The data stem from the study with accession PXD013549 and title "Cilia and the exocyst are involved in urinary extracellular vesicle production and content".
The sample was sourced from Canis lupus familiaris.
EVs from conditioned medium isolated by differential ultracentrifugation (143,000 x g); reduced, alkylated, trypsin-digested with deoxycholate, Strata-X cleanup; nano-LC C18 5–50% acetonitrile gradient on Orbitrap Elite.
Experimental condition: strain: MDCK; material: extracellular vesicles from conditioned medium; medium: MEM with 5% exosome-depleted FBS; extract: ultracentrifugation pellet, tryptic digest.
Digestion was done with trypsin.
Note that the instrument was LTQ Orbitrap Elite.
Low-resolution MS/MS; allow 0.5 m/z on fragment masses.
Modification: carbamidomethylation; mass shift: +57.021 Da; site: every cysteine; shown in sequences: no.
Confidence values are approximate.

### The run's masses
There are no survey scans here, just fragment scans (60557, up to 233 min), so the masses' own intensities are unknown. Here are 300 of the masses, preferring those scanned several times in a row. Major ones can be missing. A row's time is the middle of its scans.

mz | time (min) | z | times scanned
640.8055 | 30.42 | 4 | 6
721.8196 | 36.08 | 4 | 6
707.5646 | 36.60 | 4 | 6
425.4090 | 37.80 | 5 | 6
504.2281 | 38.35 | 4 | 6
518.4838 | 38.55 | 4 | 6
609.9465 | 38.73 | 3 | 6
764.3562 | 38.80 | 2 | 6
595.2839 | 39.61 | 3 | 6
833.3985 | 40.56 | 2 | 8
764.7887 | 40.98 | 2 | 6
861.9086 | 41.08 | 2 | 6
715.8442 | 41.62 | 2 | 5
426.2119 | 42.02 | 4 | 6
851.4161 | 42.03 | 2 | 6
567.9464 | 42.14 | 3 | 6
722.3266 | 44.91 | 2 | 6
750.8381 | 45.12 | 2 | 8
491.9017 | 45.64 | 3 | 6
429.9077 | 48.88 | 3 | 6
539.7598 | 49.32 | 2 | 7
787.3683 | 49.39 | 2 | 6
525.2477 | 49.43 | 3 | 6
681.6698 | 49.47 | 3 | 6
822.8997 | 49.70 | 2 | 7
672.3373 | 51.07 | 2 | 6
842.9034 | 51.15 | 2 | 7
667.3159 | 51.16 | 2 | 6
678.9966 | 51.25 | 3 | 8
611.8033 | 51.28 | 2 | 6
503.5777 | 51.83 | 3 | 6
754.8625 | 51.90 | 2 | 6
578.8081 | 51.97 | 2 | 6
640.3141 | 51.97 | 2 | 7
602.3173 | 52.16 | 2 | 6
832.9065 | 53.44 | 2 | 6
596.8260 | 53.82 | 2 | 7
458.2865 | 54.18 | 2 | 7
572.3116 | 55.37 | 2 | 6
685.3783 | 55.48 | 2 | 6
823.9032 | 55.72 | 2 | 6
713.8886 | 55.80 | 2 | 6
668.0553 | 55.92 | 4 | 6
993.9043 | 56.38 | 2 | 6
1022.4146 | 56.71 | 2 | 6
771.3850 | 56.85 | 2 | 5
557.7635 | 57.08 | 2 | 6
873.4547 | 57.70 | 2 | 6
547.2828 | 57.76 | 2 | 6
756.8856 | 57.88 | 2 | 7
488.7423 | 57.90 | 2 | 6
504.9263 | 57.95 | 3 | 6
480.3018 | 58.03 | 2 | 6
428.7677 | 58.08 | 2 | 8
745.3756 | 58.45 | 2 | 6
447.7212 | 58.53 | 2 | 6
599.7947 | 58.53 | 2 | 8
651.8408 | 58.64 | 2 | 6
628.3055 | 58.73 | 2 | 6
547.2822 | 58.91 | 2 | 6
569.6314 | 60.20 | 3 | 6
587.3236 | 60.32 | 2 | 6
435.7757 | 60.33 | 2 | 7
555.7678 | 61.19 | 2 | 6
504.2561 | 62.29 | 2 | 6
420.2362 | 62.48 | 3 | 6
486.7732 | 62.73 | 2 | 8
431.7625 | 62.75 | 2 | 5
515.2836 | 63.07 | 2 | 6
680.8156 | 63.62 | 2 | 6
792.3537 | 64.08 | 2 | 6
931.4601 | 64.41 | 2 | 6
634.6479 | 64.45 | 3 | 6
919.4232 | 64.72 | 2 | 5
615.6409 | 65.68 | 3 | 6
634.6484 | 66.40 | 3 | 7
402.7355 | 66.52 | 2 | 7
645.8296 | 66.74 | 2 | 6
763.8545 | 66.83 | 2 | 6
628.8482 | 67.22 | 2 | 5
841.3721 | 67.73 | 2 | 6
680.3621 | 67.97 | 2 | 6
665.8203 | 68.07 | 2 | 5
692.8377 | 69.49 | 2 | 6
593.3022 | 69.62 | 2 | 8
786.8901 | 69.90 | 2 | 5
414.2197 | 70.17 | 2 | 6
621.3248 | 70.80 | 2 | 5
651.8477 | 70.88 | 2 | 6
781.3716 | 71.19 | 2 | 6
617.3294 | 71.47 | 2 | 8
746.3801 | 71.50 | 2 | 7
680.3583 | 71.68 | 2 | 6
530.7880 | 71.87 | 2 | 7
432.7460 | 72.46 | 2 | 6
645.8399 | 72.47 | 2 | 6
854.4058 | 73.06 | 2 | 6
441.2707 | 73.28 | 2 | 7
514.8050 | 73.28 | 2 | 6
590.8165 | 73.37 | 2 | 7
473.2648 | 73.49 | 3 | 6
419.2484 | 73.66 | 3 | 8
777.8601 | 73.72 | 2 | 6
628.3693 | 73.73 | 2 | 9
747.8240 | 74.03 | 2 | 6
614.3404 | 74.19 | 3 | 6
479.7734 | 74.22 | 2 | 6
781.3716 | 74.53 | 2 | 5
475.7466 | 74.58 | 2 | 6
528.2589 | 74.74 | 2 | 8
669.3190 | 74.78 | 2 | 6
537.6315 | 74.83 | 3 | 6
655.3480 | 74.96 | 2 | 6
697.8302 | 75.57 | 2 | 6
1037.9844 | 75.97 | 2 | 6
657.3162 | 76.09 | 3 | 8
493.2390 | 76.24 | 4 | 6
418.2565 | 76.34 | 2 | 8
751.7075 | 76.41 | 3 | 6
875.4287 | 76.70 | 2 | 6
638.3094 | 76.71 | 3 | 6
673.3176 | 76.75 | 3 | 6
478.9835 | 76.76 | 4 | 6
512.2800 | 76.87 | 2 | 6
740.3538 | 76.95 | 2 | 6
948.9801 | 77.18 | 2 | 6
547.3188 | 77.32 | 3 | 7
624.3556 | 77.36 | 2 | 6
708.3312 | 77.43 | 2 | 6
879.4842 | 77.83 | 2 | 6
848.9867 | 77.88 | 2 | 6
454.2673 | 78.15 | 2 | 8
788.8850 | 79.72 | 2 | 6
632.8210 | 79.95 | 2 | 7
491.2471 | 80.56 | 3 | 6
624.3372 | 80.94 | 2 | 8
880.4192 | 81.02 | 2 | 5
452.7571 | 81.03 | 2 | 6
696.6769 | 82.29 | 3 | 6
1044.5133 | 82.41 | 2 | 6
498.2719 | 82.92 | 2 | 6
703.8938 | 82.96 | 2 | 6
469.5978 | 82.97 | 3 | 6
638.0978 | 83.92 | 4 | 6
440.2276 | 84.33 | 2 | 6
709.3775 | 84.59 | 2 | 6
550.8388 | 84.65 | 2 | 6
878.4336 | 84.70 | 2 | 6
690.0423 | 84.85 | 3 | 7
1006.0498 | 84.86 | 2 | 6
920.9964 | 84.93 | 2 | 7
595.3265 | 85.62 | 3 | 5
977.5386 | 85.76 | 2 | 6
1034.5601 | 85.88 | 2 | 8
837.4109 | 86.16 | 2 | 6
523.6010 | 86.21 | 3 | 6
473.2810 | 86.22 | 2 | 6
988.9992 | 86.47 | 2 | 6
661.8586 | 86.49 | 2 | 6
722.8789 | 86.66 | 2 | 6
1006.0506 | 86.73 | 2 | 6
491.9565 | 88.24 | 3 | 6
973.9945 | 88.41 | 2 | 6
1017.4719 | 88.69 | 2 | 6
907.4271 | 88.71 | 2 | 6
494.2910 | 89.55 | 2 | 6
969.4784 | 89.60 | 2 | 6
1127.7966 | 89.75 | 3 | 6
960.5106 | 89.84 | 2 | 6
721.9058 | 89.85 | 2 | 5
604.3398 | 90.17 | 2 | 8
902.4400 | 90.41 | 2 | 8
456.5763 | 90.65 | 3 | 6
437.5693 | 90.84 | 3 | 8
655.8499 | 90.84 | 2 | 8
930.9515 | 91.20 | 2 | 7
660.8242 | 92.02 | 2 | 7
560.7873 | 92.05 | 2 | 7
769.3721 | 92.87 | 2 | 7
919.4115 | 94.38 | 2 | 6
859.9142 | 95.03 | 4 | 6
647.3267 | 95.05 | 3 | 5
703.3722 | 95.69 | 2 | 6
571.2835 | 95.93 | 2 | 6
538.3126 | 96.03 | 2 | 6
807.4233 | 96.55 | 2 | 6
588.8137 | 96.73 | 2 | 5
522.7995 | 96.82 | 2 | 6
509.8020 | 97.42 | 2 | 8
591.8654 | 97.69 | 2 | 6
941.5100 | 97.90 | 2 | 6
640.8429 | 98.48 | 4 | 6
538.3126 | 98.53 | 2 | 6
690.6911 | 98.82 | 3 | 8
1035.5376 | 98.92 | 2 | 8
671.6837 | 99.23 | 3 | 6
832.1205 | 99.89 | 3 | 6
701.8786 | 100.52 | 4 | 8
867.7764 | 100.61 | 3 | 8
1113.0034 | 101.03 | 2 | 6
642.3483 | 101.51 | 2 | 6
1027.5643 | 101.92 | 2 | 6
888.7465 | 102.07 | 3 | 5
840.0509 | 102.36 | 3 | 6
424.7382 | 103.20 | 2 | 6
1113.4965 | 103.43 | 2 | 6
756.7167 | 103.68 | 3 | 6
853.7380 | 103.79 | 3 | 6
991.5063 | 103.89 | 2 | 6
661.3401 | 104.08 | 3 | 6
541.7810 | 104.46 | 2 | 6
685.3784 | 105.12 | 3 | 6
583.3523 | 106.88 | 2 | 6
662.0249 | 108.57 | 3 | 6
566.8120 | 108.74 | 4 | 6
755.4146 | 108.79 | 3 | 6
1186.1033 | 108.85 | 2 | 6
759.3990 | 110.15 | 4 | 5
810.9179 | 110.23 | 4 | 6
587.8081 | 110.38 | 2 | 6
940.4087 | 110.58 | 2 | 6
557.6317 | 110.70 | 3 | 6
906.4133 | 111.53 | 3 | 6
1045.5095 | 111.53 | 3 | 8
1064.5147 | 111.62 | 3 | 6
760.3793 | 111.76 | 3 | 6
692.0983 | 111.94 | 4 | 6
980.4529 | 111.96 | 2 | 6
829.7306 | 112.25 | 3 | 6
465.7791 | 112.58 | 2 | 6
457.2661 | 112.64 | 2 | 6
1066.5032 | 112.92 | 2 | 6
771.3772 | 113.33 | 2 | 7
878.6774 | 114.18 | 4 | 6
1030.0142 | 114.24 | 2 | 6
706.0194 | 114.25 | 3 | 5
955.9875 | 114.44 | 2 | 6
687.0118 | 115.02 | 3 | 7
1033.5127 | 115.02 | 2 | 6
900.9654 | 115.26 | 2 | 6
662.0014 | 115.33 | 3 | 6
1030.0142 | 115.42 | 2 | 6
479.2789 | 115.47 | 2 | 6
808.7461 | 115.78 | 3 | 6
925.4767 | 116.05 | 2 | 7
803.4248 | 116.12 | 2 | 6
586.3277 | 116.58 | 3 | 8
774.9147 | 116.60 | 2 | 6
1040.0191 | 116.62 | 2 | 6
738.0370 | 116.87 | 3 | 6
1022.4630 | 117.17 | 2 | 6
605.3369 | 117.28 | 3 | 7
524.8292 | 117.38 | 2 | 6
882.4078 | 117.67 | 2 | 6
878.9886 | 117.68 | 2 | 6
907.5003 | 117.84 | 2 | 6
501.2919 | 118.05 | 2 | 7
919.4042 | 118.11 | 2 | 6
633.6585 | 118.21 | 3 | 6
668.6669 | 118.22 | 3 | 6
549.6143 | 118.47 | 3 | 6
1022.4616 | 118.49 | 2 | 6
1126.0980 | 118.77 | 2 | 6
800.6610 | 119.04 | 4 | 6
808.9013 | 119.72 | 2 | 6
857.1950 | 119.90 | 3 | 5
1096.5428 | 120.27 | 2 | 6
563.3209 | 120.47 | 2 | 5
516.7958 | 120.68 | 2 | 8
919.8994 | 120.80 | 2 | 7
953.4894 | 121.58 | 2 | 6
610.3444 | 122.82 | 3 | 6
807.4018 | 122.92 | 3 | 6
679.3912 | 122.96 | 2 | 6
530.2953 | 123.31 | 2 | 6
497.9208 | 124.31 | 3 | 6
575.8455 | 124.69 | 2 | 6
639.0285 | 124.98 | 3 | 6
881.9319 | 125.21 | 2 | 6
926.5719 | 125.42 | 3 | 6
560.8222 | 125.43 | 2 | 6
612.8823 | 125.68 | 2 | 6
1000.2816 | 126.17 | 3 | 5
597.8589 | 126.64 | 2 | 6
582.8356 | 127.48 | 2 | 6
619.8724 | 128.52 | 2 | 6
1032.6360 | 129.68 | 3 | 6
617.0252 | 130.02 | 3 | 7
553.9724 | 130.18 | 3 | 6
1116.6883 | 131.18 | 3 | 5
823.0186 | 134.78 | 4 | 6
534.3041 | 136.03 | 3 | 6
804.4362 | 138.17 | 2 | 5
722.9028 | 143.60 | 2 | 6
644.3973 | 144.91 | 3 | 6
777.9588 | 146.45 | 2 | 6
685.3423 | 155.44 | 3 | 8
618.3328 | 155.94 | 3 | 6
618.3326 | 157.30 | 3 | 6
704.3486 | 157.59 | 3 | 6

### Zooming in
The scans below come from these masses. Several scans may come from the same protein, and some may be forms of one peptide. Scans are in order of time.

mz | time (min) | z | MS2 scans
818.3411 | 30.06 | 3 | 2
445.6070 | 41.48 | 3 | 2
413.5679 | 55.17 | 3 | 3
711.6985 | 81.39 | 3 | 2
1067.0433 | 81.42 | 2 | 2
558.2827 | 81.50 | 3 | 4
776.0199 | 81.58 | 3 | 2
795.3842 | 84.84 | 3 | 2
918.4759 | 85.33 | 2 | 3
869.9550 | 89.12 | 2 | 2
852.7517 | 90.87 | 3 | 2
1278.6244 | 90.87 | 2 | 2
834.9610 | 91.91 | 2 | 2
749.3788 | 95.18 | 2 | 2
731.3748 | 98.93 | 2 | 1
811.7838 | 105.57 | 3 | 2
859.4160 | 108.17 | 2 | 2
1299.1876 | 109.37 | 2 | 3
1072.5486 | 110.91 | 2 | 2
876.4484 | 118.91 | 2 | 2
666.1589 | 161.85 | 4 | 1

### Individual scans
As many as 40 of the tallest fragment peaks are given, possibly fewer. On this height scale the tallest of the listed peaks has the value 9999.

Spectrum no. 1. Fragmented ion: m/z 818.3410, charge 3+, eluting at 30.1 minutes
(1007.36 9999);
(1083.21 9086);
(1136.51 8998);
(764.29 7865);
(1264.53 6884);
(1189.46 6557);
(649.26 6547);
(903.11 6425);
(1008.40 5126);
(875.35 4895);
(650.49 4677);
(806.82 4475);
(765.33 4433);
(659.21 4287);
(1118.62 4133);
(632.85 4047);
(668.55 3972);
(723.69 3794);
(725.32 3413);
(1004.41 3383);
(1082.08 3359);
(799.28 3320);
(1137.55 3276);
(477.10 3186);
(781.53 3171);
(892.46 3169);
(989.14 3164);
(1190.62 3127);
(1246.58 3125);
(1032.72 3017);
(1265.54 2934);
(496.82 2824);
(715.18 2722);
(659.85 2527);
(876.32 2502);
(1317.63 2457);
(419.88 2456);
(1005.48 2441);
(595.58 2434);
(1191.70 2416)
Ions assigned: 477.10: y5, 649.26: y7 +GD, 764.29: y8 +D, 892.46: y9 +Q, 1007.36: y10 +D, 1136.51: y11 +E, 1264.53: y13 +GA, 632.85: y13^2+, 668.55: y14^2+ +A, 725.32: y15^2+ +N, 875.35: b7, 1004.41: b8 +E, 1189.46: b10 +NA, 1246.58: b11 +G, 1317.63: b12 +A, 659.21: b12^2+, 723.69: b13^2+ +E, 781.53: b14^2+ +D, 903.11: b16^2+ +QD, 989.14: b18^2+ +GD, 1082.08: b20^2+ +GE, 715.18: b13-H2O^2+ or b13-NH3^2+, 765.33: y8 isotope, 876.32: b7 isotope, 1005.48: b8 isotope, 1008.40: y10 isotope, 1137.55: y11 isotope, 1190.62: b10 isotope, 1265.54: y13 isotope
Leading candidate: IKQSCEEENAGAEDQDGDGEGSK
Confidence: very high

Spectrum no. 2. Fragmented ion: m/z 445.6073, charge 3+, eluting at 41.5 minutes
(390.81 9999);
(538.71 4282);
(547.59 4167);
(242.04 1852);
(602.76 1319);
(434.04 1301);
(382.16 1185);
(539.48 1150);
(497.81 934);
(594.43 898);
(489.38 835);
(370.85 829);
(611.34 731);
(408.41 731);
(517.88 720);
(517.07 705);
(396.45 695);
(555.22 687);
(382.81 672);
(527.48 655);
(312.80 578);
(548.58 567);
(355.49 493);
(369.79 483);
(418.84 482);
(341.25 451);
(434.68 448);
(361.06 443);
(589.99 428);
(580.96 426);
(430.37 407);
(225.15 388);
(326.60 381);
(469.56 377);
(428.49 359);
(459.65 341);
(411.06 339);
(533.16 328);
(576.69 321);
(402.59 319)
Ions assigned: 390.81: y6^2+, 497.81: y8^2+ +VD, 547.59: y9^2+ +V, 242.04: b2 +LQ, 341.25: b3 +V, 555.22: b5 +VD, 602.76: y10-NH3^2+ or y10-H2O^2+
Leading candidate: LQVVDRPRPVR
Confidence: very high

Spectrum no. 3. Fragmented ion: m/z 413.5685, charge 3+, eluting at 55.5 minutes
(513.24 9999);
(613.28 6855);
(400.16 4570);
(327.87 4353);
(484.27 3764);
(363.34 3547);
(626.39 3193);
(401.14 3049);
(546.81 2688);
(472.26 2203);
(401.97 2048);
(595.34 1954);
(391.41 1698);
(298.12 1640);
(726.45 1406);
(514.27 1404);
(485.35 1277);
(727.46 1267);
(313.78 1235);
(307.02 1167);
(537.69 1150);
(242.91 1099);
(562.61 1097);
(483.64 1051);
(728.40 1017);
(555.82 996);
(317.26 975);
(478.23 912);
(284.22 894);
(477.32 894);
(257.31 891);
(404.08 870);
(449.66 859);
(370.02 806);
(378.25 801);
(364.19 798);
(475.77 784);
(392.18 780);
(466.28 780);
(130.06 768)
Ions assigned: 484.27: y4, 307.02: y5^2+ +Q, 363.34: y6^2+ +I, 477.32: y8^2+ +VE, 378.25: b6^2+, 546.81: b9^2+ +SHL, 130.06: y1-NH3, 466.28: y4-H2O, 242.91: y4^2+ or y6^3+, 485.35: y4 isotope
Leading candidate: REVEIQSHLK
Confidence: very high

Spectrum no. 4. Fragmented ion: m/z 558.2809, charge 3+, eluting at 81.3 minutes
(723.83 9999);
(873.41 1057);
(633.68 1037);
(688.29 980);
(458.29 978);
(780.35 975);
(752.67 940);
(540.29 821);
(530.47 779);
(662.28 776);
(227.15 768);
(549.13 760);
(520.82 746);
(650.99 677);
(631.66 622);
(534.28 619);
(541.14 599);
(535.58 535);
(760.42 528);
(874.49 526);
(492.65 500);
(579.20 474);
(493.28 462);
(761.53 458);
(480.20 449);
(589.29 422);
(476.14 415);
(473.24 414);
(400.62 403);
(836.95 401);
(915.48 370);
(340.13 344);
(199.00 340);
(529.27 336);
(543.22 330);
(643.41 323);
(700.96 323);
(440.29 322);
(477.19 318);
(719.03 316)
Ions assigned: nothing assigned
Leading candidate: no peptide assigned

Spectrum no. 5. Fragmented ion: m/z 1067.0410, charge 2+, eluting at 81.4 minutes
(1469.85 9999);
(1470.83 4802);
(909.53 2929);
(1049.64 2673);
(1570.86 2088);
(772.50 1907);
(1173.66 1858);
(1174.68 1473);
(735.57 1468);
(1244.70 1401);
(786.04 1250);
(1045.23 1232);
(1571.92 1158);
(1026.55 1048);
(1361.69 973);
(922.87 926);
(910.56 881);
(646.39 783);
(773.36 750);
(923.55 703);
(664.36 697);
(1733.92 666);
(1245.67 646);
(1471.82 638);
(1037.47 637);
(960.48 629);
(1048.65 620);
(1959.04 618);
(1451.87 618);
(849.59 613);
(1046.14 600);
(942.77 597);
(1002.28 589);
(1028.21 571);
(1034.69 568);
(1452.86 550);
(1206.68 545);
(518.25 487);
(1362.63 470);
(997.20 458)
Ions assigned: 772.50: y7, 909.53: y8 +H, 1173.66: y10 +TY, 1244.70: y11 +A, 1469.85: y13 +PQ, 735.57: y13^2+, 1570.86: y14 +T, 786.04: y14^2+, 1733.92: y15 +Y, 664.36: b6, 960.48: b9 +PQA, 1361.69: b12 +TYH, 923.55: b17^2+, 1959.04: b18 +L, 1451.87: y13-H2O, 646.39: b6-H2O, 1206.68: b11-H2O, 773.36: y7 isotope, 910.56: y8 isotope, 1174.68: y10 isotope, 1245.67: y11 isotope, 1362.63: b12 isotope, 1470.83: y13 isotope, 1571.92: y14 isotope
Leading candidate: AAEQYTPQATYHGNVTLLR
Confidence: very high

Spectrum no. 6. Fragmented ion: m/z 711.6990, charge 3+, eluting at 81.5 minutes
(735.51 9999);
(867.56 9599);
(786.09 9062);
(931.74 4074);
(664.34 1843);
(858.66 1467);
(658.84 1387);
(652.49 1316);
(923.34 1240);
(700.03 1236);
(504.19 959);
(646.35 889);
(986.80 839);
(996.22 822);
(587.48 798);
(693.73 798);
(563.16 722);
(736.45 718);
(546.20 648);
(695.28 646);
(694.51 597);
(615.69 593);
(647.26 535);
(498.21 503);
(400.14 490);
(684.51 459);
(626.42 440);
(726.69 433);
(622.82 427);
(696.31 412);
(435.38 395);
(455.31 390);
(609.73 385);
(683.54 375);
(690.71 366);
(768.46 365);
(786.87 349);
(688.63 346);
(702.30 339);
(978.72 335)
Same neutral mass as scan 5, at another charge and at about the same time. Shared peaks include scan 5's b6, b17^2+, y13^2+ and y14^2+.
Ions assigned: 587.48: y10^2+, 622.82: y11^2+ +A, 735.51: y13^2+ +PQ, 786.09: y14^2+ +T, 867.56: y15^2+ +Y, 931.74: y16^2+ +Q, 996.22: y17^2+ +E, 400.14: b4, 563.16: b5 +Y, 664.34: b6 +T, 923.34: b17^2+, 546.20: b5-NH3, 646.35: b6-H2O, 858.66: y15-H2O^2+ or b16-NH3^2+
Leading candidate: AAEQYTPQATYHGNVTLLR
Confidence: very high

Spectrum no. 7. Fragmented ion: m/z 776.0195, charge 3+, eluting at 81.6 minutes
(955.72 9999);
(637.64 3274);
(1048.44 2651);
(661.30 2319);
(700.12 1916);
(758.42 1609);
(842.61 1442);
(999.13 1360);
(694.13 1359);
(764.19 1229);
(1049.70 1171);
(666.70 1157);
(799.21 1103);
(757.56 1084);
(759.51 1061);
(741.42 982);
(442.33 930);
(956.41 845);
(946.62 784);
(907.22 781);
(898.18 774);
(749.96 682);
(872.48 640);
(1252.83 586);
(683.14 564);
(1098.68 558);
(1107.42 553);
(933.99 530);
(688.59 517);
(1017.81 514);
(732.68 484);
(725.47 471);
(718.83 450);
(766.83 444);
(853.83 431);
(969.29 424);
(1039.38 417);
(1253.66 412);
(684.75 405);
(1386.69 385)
Ions assigned: 757.56: y6, 872.48: y7 +D, 799.21: y13^2+, 842.61: y14^2+ +S, 907.22: y15^2+ +E, 955.72: y16^2+ +P, 637.64: y16^3+, 999.13: y17^2+ +S, 666.70: y17^3+, 1049.70: y18^2+ +T, 700.12: y18^3+, 853.83: b15^2+, 933.99: b16^2+ +C, 1048.44: b18^2+ +ID, 442.33: y4-H2O, 741.42: y12-H2O^2+, 946.62: y16-H2O^2+, 694.13: y18-H2O^3+, 718.83: b13-H2O^2+
Leading candidate: IDTSPESPDHYLVDHCIDGR
Confidence: very high

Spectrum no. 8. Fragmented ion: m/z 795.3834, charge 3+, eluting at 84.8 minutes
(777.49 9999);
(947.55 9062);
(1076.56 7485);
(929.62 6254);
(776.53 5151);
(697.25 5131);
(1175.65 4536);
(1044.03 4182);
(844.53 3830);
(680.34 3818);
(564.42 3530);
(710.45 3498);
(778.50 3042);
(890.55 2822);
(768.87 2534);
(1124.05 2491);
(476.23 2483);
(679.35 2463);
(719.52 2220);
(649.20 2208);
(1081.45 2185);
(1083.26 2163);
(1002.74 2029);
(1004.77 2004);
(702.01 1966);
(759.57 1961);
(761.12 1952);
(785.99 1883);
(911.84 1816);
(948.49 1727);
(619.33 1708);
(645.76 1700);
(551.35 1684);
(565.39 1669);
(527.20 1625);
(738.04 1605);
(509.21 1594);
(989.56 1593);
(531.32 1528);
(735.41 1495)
Ions assigned: 890.55: y8, 947.55: y9 +G, 1076.56: y10 +E, 1175.65: y11 +V, 844.53: y16^2+, 929.62: y18^2+ +GI, 1044.03: y20^2+ +NN(+0.98), 1124.05: y21^2+ +C, 527.20: b4, 697.25: b6 +GI, 1081.45: b10, 719.52: b13^2+ +KVE, 509.21: b4-H2O, 679.35: b6-H2O, 710.45: b13-H2O^2+, 531.32: b15^3+ or y15^3+, 948.49: y9 isotope
Leading candidate: HCNN(+0.98)GIPEASKVEGPAFTDAIR
Confidence: moderate
Could also be: HCN(+0.98)NGIPEASKVEGPAFTDAIR (very low)

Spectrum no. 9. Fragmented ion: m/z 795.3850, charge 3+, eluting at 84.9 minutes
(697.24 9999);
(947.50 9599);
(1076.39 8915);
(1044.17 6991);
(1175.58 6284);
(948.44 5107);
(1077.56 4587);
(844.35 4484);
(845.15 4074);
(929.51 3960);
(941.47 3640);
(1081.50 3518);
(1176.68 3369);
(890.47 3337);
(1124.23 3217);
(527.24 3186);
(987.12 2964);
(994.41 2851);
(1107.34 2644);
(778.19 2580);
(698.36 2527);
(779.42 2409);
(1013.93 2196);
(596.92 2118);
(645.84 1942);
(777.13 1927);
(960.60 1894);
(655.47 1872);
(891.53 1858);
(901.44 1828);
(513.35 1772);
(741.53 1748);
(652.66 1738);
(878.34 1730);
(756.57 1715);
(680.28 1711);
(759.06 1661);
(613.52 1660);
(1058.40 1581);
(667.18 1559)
Ions assigned: 890.47: y8, 947.50: y9 +G, 1076.39: y10 +E, 1175.58: y11 +V, 844.35: y16^2+, 901.44: y17^2+ +I, 929.51: y18^2+ +G, 987.12: y19^2+ +N(+0.98), 1044.17: y20^2+ +N, 1124.23: y21^2+ +C, 527.24: b4, 697.24: b6 +GI, 994.41: b9 +PEA, 1081.50: b10 +S, 1013.93: b19^2+, 680.28: b6-NH3, 645.84: b12-H2O^2+, 652.66: y12^2+ or y19-H2O^3+, 698.36: b6 isotope, 891.53: y8 isotope, 948.44: y9 isotope, 1077.56: y10 isotope, 1176.68: y11 isotope
Leading candidate: HCNN(+0.98)GIPEASKVEGPAFTDAIR
Confidence: high

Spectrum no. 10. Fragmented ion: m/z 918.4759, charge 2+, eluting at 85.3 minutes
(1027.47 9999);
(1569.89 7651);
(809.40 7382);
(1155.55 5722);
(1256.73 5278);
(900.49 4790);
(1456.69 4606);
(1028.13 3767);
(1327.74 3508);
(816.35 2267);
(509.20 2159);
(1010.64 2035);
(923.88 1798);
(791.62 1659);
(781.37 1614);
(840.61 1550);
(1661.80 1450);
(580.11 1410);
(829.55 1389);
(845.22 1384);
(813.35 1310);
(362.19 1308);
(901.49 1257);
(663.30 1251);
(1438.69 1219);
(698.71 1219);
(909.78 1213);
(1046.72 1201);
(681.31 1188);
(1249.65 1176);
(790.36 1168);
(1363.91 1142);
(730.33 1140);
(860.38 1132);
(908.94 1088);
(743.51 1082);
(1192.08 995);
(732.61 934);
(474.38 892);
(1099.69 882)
Ions assigned: 474.38: y3 +LWR, 1027.47: y8, 1155.55: y10 +GA, 1256.73: y11 +T, 1327.74: y12 +A, 1456.69: y13 +E, 1569.89: y14 +I, 509.20: b4, 580.11: b5 +A, 681.31: b6 +T, 809.40: b8 +GA, 1249.65: b12, 1661.80: b15 +LLW, 1010.64: y8-NH3, 1438.69: y13-H2O, 362.19: b3-H2O, 663.30: b6-H2O, 781.37: a8, 909.78: precursor-H2O^2+
Leading candidate: HEIEATGAPQSQLLWR
Confidence: very high

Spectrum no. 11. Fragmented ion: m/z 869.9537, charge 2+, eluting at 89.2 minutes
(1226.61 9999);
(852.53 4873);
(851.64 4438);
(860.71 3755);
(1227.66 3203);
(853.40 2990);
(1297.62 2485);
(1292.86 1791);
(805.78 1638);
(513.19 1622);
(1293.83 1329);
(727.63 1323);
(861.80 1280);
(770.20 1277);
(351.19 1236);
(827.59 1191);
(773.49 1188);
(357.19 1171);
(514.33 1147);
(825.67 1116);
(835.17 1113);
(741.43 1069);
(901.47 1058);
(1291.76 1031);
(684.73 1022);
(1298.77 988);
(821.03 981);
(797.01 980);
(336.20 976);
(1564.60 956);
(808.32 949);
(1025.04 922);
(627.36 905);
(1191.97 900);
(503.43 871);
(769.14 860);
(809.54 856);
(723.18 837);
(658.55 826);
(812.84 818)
Ions assigned: 658.55: y5, 773.49: y6 +D, 901.47: y7 +Q, 1226.61: y10 +PEV, 1297.62: y11 +A, 513.19: b5, 860.71: precursor-H2O^2+, 1227.66: y10 isotope, 1298.77: y11 isotope
Leading candidate: LAQEAPEVQDLQLER
Confidence: high

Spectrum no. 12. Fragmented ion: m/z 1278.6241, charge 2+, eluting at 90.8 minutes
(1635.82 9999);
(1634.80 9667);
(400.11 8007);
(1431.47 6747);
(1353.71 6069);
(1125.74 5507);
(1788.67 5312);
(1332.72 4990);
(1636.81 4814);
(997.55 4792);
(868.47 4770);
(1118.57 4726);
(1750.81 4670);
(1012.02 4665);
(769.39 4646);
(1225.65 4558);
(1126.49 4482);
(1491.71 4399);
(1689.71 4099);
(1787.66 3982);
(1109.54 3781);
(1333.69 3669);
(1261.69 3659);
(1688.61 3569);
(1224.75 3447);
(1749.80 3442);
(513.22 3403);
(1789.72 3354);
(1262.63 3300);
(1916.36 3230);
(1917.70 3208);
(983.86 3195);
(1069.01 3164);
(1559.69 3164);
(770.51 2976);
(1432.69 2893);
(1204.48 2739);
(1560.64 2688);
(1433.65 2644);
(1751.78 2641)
Ions assigned: 400.11: y4, 513.22: y5 +L, 769.39: y7 +QQ, 868.47: y8 +V, 997.55: y9 +E, 1125.74: y10 +Q, 1224.75: y11 +V, 1353.71: y12 +E, 1634.80: y15 +GSH, 1749.80: y16 +D, 983.86: y18^2+ +SE, 1012.02: y19^2+ +G, 1069.01: y20^2+ +L, 1332.72: b13, 1431.47: b14 +V, 1559.69: b15 +Q, 1688.61: b16 +E, 1787.66: b17 +V, 770.51: y7 isotope, 1333.69: b13 isotope, 1560.64: b15 isotope, 1635.82: y15 isotope, 1689.71: b16 isotope, 1788.67: b17 isotope
Leading candidate: GYTVLGSEDGSHEVQEVQQLPAGR
Confidence: very high

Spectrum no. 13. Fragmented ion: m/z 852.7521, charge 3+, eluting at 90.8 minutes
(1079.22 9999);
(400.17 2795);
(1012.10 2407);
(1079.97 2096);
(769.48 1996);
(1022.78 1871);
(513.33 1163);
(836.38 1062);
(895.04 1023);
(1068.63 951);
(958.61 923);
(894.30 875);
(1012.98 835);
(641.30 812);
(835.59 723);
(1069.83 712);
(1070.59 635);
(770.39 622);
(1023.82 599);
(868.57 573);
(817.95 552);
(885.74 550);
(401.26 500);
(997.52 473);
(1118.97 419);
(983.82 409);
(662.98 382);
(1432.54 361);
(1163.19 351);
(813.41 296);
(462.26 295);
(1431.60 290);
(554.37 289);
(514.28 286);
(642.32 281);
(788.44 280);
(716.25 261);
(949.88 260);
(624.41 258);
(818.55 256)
Same neutral mass as scan 12, at another charge and at about the same time. Shared peaks include that scan's y4, y5, y7, y8, y9, y18^2+, y19^2+ and y20^2+.
Ions assigned: 400.17: y4, 513.33: y5 +L, 641.30: y6 +Q, 769.48: y7 +Q, 868.57: y8 +V, 997.52: y9 +E, 817.95: y15^2+, 983.82: y18^2+ +SED, 1012.10: y19^2+ +G, 1068.63: y20^2+ +L, 1431.60: b14, 716.25: b14^2+, 894.30: b17^2+ +QEV, 958.61: b18^2+ +Q, 1022.78: b19^2+ +Q, 1079.22: b20^2+ +L, 1163.19: b22^2+ +PA, 624.41: y6-NH3, 401.26: y4 isotope, 514.28: y5 isotope, 642.32: y6 isotope, 770.39: y7 isotope
Leading candidate: GYTVLGSEDGSHEVQEVQQLPAGR
Confidence: very high

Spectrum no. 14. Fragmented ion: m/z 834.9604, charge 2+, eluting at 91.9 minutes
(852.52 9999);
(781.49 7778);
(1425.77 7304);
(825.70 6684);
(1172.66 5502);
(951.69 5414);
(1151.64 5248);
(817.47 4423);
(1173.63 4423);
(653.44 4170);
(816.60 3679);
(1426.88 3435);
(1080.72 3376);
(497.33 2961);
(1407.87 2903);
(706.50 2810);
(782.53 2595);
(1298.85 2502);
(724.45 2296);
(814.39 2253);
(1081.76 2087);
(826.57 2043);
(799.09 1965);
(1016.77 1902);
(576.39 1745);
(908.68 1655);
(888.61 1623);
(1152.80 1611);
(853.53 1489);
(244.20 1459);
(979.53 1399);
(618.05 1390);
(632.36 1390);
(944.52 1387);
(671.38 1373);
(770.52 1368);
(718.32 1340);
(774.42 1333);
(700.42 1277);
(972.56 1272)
Ions assigned: 244.20: y2 +PK, 497.33: y5 +PGV, 653.44: y6 +R, 724.45: y7 +A, 781.49: y8 +G, 852.52: y9 +A, 951.69: y10 +V, 1080.72: y11 +E, 1151.64: y12 +A, 576.39: y12^2+, 1298.85: y13 +F, 770.52: y15^2+ +QL, 718.32: b6, 817.47: b7 +V, 888.61: b8 +A, 1172.66: b11 +GAR, 1425.77: b14 +PGV, 700.42: b6-H2O, 1407.87: b14-H2O, 706.50: y7-H2O or y14^2+, 825.70: precursor-H2O^2+, 782.53: y8 isotope, 853.53: y9 isotope, 1081.76: y11 isotope, 1152.80: y12 isotope, 1173.63: b11 isotope, 1426.88: b14 isotope
Leading candidate: EQLFAEVAGARPGVPK
Confidence: very high

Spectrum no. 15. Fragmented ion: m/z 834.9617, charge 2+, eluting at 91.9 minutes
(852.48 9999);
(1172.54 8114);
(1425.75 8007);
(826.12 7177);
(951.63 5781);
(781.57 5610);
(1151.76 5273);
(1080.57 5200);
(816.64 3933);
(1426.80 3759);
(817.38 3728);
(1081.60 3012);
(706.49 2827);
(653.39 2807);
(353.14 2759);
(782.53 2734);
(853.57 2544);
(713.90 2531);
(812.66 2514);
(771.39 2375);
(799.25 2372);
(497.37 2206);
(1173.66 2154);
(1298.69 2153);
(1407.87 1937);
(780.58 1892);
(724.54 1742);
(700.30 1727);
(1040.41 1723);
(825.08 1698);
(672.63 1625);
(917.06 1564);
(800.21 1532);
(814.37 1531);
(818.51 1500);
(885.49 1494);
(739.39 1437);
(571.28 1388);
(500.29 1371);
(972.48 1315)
Same precursor as scan 14 and at about the same time. The peaks in common include scan 14's y6, y7, y8, y9, y10, y11, y12 and y13.
Ions assigned: 497.37: y5, 653.39: y6 +R, 724.54: y7 +A, 781.57: y8 +G, 852.48: y9 +A, 951.63: y10 +V, 1080.57: y11 +E, 1151.76: y12 +A, 1298.69: y13 +F, 817.38: b7, 1172.54: b11, 1425.75: b14 +PGV, 353.14: b3-H2O, 500.29: b4-H2O, 571.28: b5-H2O, 700.30: b6-H2O, 799.25: b7-H2O, 706.49: y14^2+ or y7-H2O, 826.12: precursor-H2O^2+, 782.53: y8 isotope, 800.21: b7-H2O isotope, 818.51: b7 isotope, 853.57: y9 isotope, 1081.60: y11 isotope, 1173.66: b11 isotope, 1426.80: b14 isotope
Leading candidate: EQLFAEVAGARPGVPK
Confidence: very high

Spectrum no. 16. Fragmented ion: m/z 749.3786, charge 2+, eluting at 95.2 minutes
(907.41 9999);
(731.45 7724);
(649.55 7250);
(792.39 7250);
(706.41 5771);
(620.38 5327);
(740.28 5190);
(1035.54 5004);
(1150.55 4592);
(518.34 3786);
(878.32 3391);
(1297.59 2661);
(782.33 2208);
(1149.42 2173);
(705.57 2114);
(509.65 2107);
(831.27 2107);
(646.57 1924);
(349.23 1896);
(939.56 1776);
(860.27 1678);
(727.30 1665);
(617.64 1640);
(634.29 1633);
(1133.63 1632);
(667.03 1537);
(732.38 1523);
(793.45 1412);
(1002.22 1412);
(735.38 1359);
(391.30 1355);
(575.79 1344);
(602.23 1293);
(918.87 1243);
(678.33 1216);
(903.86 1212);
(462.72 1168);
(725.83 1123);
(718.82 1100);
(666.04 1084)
Ions assigned: 391.30: y3 +MLK, 678.33: y6 +SAE, 792.39: y7 +N, 706.41: b7, 907.41: b9 +NS, 518.34: b5-H2O, 740.28: precursor-H2O^2+, 793.45: y7 isotope
Leading candidate: AGYLMGLNSAEMLK
Confidence: high

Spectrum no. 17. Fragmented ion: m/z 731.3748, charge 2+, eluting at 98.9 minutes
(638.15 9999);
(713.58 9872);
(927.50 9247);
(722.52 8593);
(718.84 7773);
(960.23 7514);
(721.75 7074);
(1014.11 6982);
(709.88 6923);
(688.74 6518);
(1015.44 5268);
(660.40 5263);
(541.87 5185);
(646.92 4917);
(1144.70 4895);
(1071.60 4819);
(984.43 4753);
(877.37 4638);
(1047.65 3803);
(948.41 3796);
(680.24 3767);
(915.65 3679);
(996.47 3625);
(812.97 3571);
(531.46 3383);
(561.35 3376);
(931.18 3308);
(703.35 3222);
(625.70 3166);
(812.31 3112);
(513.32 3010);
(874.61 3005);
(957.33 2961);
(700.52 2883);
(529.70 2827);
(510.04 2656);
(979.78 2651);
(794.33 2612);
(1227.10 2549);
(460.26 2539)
Ions assigned: 531.46: y4, 660.40: y5 +E, 927.50: y8 +PAV, 984.43: y9 +G, 1071.60: y10 +S, 703.35: b8, 460.26: b5-H2O, 722.52: precursor-H2O^2+
Leading candidate: VSFGSGPAVEWTPK
Confidence: very high

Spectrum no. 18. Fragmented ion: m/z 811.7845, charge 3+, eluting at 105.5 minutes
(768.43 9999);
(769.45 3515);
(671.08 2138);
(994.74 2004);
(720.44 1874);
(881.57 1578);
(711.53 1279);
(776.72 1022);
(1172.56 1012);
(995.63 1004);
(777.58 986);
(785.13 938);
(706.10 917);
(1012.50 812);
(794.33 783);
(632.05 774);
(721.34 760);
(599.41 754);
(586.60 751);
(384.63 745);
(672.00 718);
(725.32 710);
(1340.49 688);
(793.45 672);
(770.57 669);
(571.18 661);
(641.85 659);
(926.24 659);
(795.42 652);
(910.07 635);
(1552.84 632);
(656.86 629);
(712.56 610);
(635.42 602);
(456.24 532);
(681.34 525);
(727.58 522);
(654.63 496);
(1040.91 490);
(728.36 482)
Ions assigned: 768.43: y7, 384.63: y7^2+, 881.57: y8 +I, 994.74: y9 +L, 725.32: b7, 1012.50: b10 +DGD, 1172.56: b11 +C, 635.42: b12^2+ +P, 1340.49: b13 +A, 671.08: b13^2+, 720.44: b14^2+ +V, 1552.84: b15 +L, 776.72: b15^2+, 711.53: y13^2+ or b14-H2O^2+, 769.45: y7 isotope, 995.63: y9 isotope
Leading candidate: GVAEVLRDGDCPAVLIPSKPLAR
Confidence: high

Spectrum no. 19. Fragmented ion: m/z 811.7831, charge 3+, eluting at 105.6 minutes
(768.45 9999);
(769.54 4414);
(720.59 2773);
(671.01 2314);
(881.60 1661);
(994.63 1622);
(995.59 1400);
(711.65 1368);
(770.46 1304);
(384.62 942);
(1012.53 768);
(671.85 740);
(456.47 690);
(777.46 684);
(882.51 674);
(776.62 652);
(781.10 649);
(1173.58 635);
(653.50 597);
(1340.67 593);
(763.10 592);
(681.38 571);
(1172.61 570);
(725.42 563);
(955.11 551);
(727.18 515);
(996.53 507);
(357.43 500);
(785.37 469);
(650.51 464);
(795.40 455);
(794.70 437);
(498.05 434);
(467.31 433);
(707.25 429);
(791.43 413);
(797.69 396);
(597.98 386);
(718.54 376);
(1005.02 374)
The same precursor as scan 18 and at about the same time. Recurring here: that scan's b11, b13, b13^2+, b14^2+, y7, y7^2+, y8 and y9.
Ions assigned: 768.45: y7, 384.62: y7^2+, 881.60: y8 +I, 994.63: y9 +L, 797.69: y15^2+, 725.42: b7, 1012.53: b10 +DGD, 1172.61: b11 +C, 1340.67: b13 +PA, 671.01: b13^2+, 720.59: b14^2+ +V, 653.50: y6-H2O, 711.65: y13^2+ or b14-H2O^2+, 769.54: y7 isotope, 882.51: y8 isotope
Leading candidate: GVAEVLRDGDCPAVLIPSKPLAR
Confidence: very high

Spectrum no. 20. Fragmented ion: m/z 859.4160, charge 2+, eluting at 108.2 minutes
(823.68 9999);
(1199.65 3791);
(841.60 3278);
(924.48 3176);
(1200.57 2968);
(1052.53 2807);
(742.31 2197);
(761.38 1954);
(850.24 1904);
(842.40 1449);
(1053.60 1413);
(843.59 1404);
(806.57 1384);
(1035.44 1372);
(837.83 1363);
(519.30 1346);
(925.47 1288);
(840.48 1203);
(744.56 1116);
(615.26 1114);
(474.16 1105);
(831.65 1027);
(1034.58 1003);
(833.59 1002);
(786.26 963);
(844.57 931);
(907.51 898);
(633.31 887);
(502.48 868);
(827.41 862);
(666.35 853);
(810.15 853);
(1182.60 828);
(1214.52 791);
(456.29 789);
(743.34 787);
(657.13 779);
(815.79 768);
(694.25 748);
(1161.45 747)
Ions assigned: 633.31: y5, 761.38: y6 +Q, 924.48: y7 +Y, 1052.53: y8 +Q, 1199.65: y9 +F, 657.13: y10^2+ +L, 742.31: y12^2+ +GN, 519.30: b5, 666.35: b6 +F, 1214.52: b10, 615.26: y5-H2O, 1182.60: y9-NH3, 850.24: precursor-H2O^2+, 925.47: y7 isotope, 1053.60: y8 isotope, 1200.57: y9 isotope
Leading candidate: FSGNLFQYQEDNKK
Confidence: very high

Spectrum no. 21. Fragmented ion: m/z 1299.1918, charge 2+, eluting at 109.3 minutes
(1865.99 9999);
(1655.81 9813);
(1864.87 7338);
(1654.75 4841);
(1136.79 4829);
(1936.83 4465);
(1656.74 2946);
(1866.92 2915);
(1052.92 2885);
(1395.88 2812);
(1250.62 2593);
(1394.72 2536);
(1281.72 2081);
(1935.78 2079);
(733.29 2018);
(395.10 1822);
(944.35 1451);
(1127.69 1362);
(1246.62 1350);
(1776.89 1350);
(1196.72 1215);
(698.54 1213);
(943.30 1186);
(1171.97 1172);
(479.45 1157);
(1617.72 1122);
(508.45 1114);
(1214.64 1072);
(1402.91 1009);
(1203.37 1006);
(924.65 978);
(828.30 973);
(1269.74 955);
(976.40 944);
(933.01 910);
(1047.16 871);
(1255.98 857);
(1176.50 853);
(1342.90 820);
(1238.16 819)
Ions assigned: 1196.72: y12, 1394.72: y14 +PT, 1654.75: y16 +PY, 828.30: y16^2+, 1864.87: y18 +PL, 933.01: y18^2+, 1935.78: y19 +A, 1052.92: y21^2+ +PA, 1136.79: y23^2+ +PA, 733.29: b8, 943.30: b10 +PL, 1203.37: b12 +PY, 1617.72: b16, 1127.69: y23-H2O^2+, 395.10: a4, 1865.99: y18 isotope
Leading candidate: VPEPAPAAPLPYPTSEASGPPSVLPR
Confidence: high

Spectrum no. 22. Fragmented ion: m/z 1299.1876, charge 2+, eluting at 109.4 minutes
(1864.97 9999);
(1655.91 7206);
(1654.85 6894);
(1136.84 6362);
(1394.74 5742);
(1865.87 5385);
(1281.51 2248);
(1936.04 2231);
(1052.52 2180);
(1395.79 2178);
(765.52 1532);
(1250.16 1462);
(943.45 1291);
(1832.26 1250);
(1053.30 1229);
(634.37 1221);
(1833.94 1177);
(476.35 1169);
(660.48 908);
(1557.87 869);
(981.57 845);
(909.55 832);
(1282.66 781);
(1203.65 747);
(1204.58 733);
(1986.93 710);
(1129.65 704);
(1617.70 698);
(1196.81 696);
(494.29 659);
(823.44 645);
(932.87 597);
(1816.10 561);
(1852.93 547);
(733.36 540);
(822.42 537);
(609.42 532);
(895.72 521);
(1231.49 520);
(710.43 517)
Same precursor as scan 21 and at about the same time. Recurring here: scan 21's y12, y14, y16, y18, y18^2+, y19, y21^2+ and y23^2+.
Ions assigned: 765.52: y7, 822.42: y8 +G, 909.55: y9 +S, 1196.81: y12 +SEA, 1394.74: y14 +PT, 1557.87: y15 +Y, 1654.85: y16 +P, 1864.97: y18 +PL, 932.87: y18^2+, 1936.04: y19 +A, 1052.52: y21^2+ +PA, 1136.84: y23^2+ +PA, 494.29: b5, 733.36: b8 +PAA, 943.45: b10 +PL, 1203.65: b12 +PY, 1617.70: b16, 476.35: b5-H2O, 634.37: a7, 1395.79: y14 isotope, 1655.91: y16 isotope, 1865.87: y18 isotope
Leading candidate: VPEPAPAAPLPYPTSEASGPPSVLPR
Confidence: high

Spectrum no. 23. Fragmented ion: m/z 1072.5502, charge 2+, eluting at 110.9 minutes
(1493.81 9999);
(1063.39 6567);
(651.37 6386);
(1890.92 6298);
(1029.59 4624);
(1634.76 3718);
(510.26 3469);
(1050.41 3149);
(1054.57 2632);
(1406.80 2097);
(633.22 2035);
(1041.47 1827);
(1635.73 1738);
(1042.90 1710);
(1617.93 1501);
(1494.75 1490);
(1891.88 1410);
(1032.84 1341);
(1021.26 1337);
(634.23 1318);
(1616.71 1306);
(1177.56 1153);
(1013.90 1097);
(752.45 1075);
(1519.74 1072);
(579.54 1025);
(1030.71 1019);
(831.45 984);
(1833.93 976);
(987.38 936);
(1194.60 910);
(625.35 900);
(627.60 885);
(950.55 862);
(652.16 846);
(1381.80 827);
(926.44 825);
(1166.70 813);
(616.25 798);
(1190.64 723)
Ions assigned: 510.26: y4, 625.35: y5 +D, 950.55: y8 +PVE, 1406.80: y12, 1493.81: y13 +S, 1833.93: y16 +PQD, 1890.92: y17 +G, 651.37: b6, 1194.60: b11, 1519.74: b14 +PVE, 1634.76: b15 +D, 633.22: b6-H2O, 1177.56: b11-NH3, 1616.71: b15-H2O, 1617.93: b15-NH3, 1166.70: a11, 1494.75: y13 isotope, 1635.73: b15 isotope, 1891.88: y17 isotope
Leading candidate: RPGPQDSPVFLPVEDTSFR
Confidence: high

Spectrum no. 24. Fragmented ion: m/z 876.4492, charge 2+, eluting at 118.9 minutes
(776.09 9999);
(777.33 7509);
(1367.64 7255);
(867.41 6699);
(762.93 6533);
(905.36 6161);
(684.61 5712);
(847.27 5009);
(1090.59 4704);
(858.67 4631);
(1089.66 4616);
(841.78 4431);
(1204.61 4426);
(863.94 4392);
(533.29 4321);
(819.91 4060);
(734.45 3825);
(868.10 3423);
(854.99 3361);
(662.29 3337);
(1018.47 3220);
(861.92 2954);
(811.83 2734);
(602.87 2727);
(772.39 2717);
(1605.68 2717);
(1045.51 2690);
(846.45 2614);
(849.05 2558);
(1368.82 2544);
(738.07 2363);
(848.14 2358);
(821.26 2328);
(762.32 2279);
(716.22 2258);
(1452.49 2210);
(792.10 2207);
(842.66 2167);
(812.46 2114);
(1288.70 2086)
Ions assigned: 533.29: y4, 662.29: y5 +E, 905.36: y7 +KD, 1018.47: y8 +L, 1089.66: y9 +A, 1204.61: y10 +D, 602.87: y10^2+, 1367.64: y11 +Y, 684.61: y11^2+, 762.32: y13^2+ +GV, 811.83: y14^2+ +V, 847.27: b8, 1090.59: b10 +KD, 1605.68: b14, 716.22: b7-H2O, 1288.70: b12-H2O, 867.41: precursor-H2O^2+, 848.14: b8 isotope, 1368.82: y11 isotope
Leading candidate: EVGVYDALKDESWLK
Confidence: very high

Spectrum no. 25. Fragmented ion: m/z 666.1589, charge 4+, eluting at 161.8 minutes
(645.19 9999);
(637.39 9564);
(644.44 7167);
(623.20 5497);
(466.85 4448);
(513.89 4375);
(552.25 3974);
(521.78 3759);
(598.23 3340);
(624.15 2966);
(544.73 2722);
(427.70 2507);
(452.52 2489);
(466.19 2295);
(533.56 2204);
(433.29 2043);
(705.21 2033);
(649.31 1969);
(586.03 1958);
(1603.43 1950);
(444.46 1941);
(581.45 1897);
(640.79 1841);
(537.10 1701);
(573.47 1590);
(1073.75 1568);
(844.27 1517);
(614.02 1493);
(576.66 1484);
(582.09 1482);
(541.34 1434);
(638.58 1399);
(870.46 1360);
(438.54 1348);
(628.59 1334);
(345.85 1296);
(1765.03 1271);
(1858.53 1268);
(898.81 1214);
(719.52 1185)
Ions assigned: nothing assigned
Leading candidate: unassigned

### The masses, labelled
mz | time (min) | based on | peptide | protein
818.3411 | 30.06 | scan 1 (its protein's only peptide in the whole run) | IKQSCEEENAGAEDQDGDGEGSK | CD276 (rests on one peptide)
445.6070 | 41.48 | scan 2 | LQVVDRPRPVR | Fatty acid synthase (A0A8C0RN63)
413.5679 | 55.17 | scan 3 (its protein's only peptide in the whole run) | REVEIQSHLK | non-specific serine/threonine protein kinase (A0A8I3PVD0) (rests on one peptide)
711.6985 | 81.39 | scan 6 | AAEQYTPQATYHGNVTLLR | Fatty acid synthase (A0A8C0RN63)
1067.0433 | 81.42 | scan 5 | AAEQYTPQATYHGNVTLLR | Fatty acid synthase (A0A8C0RN63)
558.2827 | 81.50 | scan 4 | unlabelled | -
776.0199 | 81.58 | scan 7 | IDTSPESPDHYLVDHCIDGR | Fatty acid synthase (A0A8C0RN63)
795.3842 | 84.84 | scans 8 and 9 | HCNN(+0.98)GIPEASKVEGPAFTDAIR | NIBAN2
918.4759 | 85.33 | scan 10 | HEIEATGAPQSQLLWR | NIBAN2
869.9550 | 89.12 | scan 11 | LAQEAPEVQDLQLER | VPS37 C-terminal domain-containing protein (A0A8C0QB01)
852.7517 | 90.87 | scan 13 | GYTVLGSEDGSHEVQEVQQLPAGR | Fatty acid synthase (A0A8C0RN63)
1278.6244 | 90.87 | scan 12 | GYTVLGSEDGSHEVQEVQQLPAGR | Fatty acid synthase (A0A8C0RN63)
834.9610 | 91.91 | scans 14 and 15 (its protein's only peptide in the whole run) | EQLFAEVAGARPGVPK | VWA1 (rests on one peptide)
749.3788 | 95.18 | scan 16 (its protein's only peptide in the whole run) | AGYLMGLNSAEMLK | MYH13 (rests on one peptide)
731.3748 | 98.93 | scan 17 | VSFGSGPAVEWTPK | ADAMTS1
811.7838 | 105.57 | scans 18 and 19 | GVAEVLRDGDCPAVLIPSKPLAR | SLC44A2
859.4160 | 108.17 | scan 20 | FSGNLFQYQEDNKK | NIBAN2
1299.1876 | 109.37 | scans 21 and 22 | VPEPAPAAPLPYPTSEASGPPSVLPR | VPS37B
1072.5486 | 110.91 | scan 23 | RPGPQDSPVFLPVEDTSFR | Fatty acid synthase (A0A8C0RN63)
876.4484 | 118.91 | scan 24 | EVGVYDALKDESWLK | MDH1
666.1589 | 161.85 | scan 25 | unlabelled | -

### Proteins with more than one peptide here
- Scans 2, 5, 6, 7, 12, 13 and 23: 5 peptides of Fatty acid synthase (A0A8C0RN63). These scans cover residues 569-579, 664-687, 1063-1082, 1618-1636 and 2643-2661 of its 2725 residues.
- Scans 8, 9, 10 and 20: 3 peptides of Niban apoptosis regulator 2 (NIBAN2, A0A8I3NCX0). These scans cover residues 46-61, 72-85 and 194-215 of its 746 residues.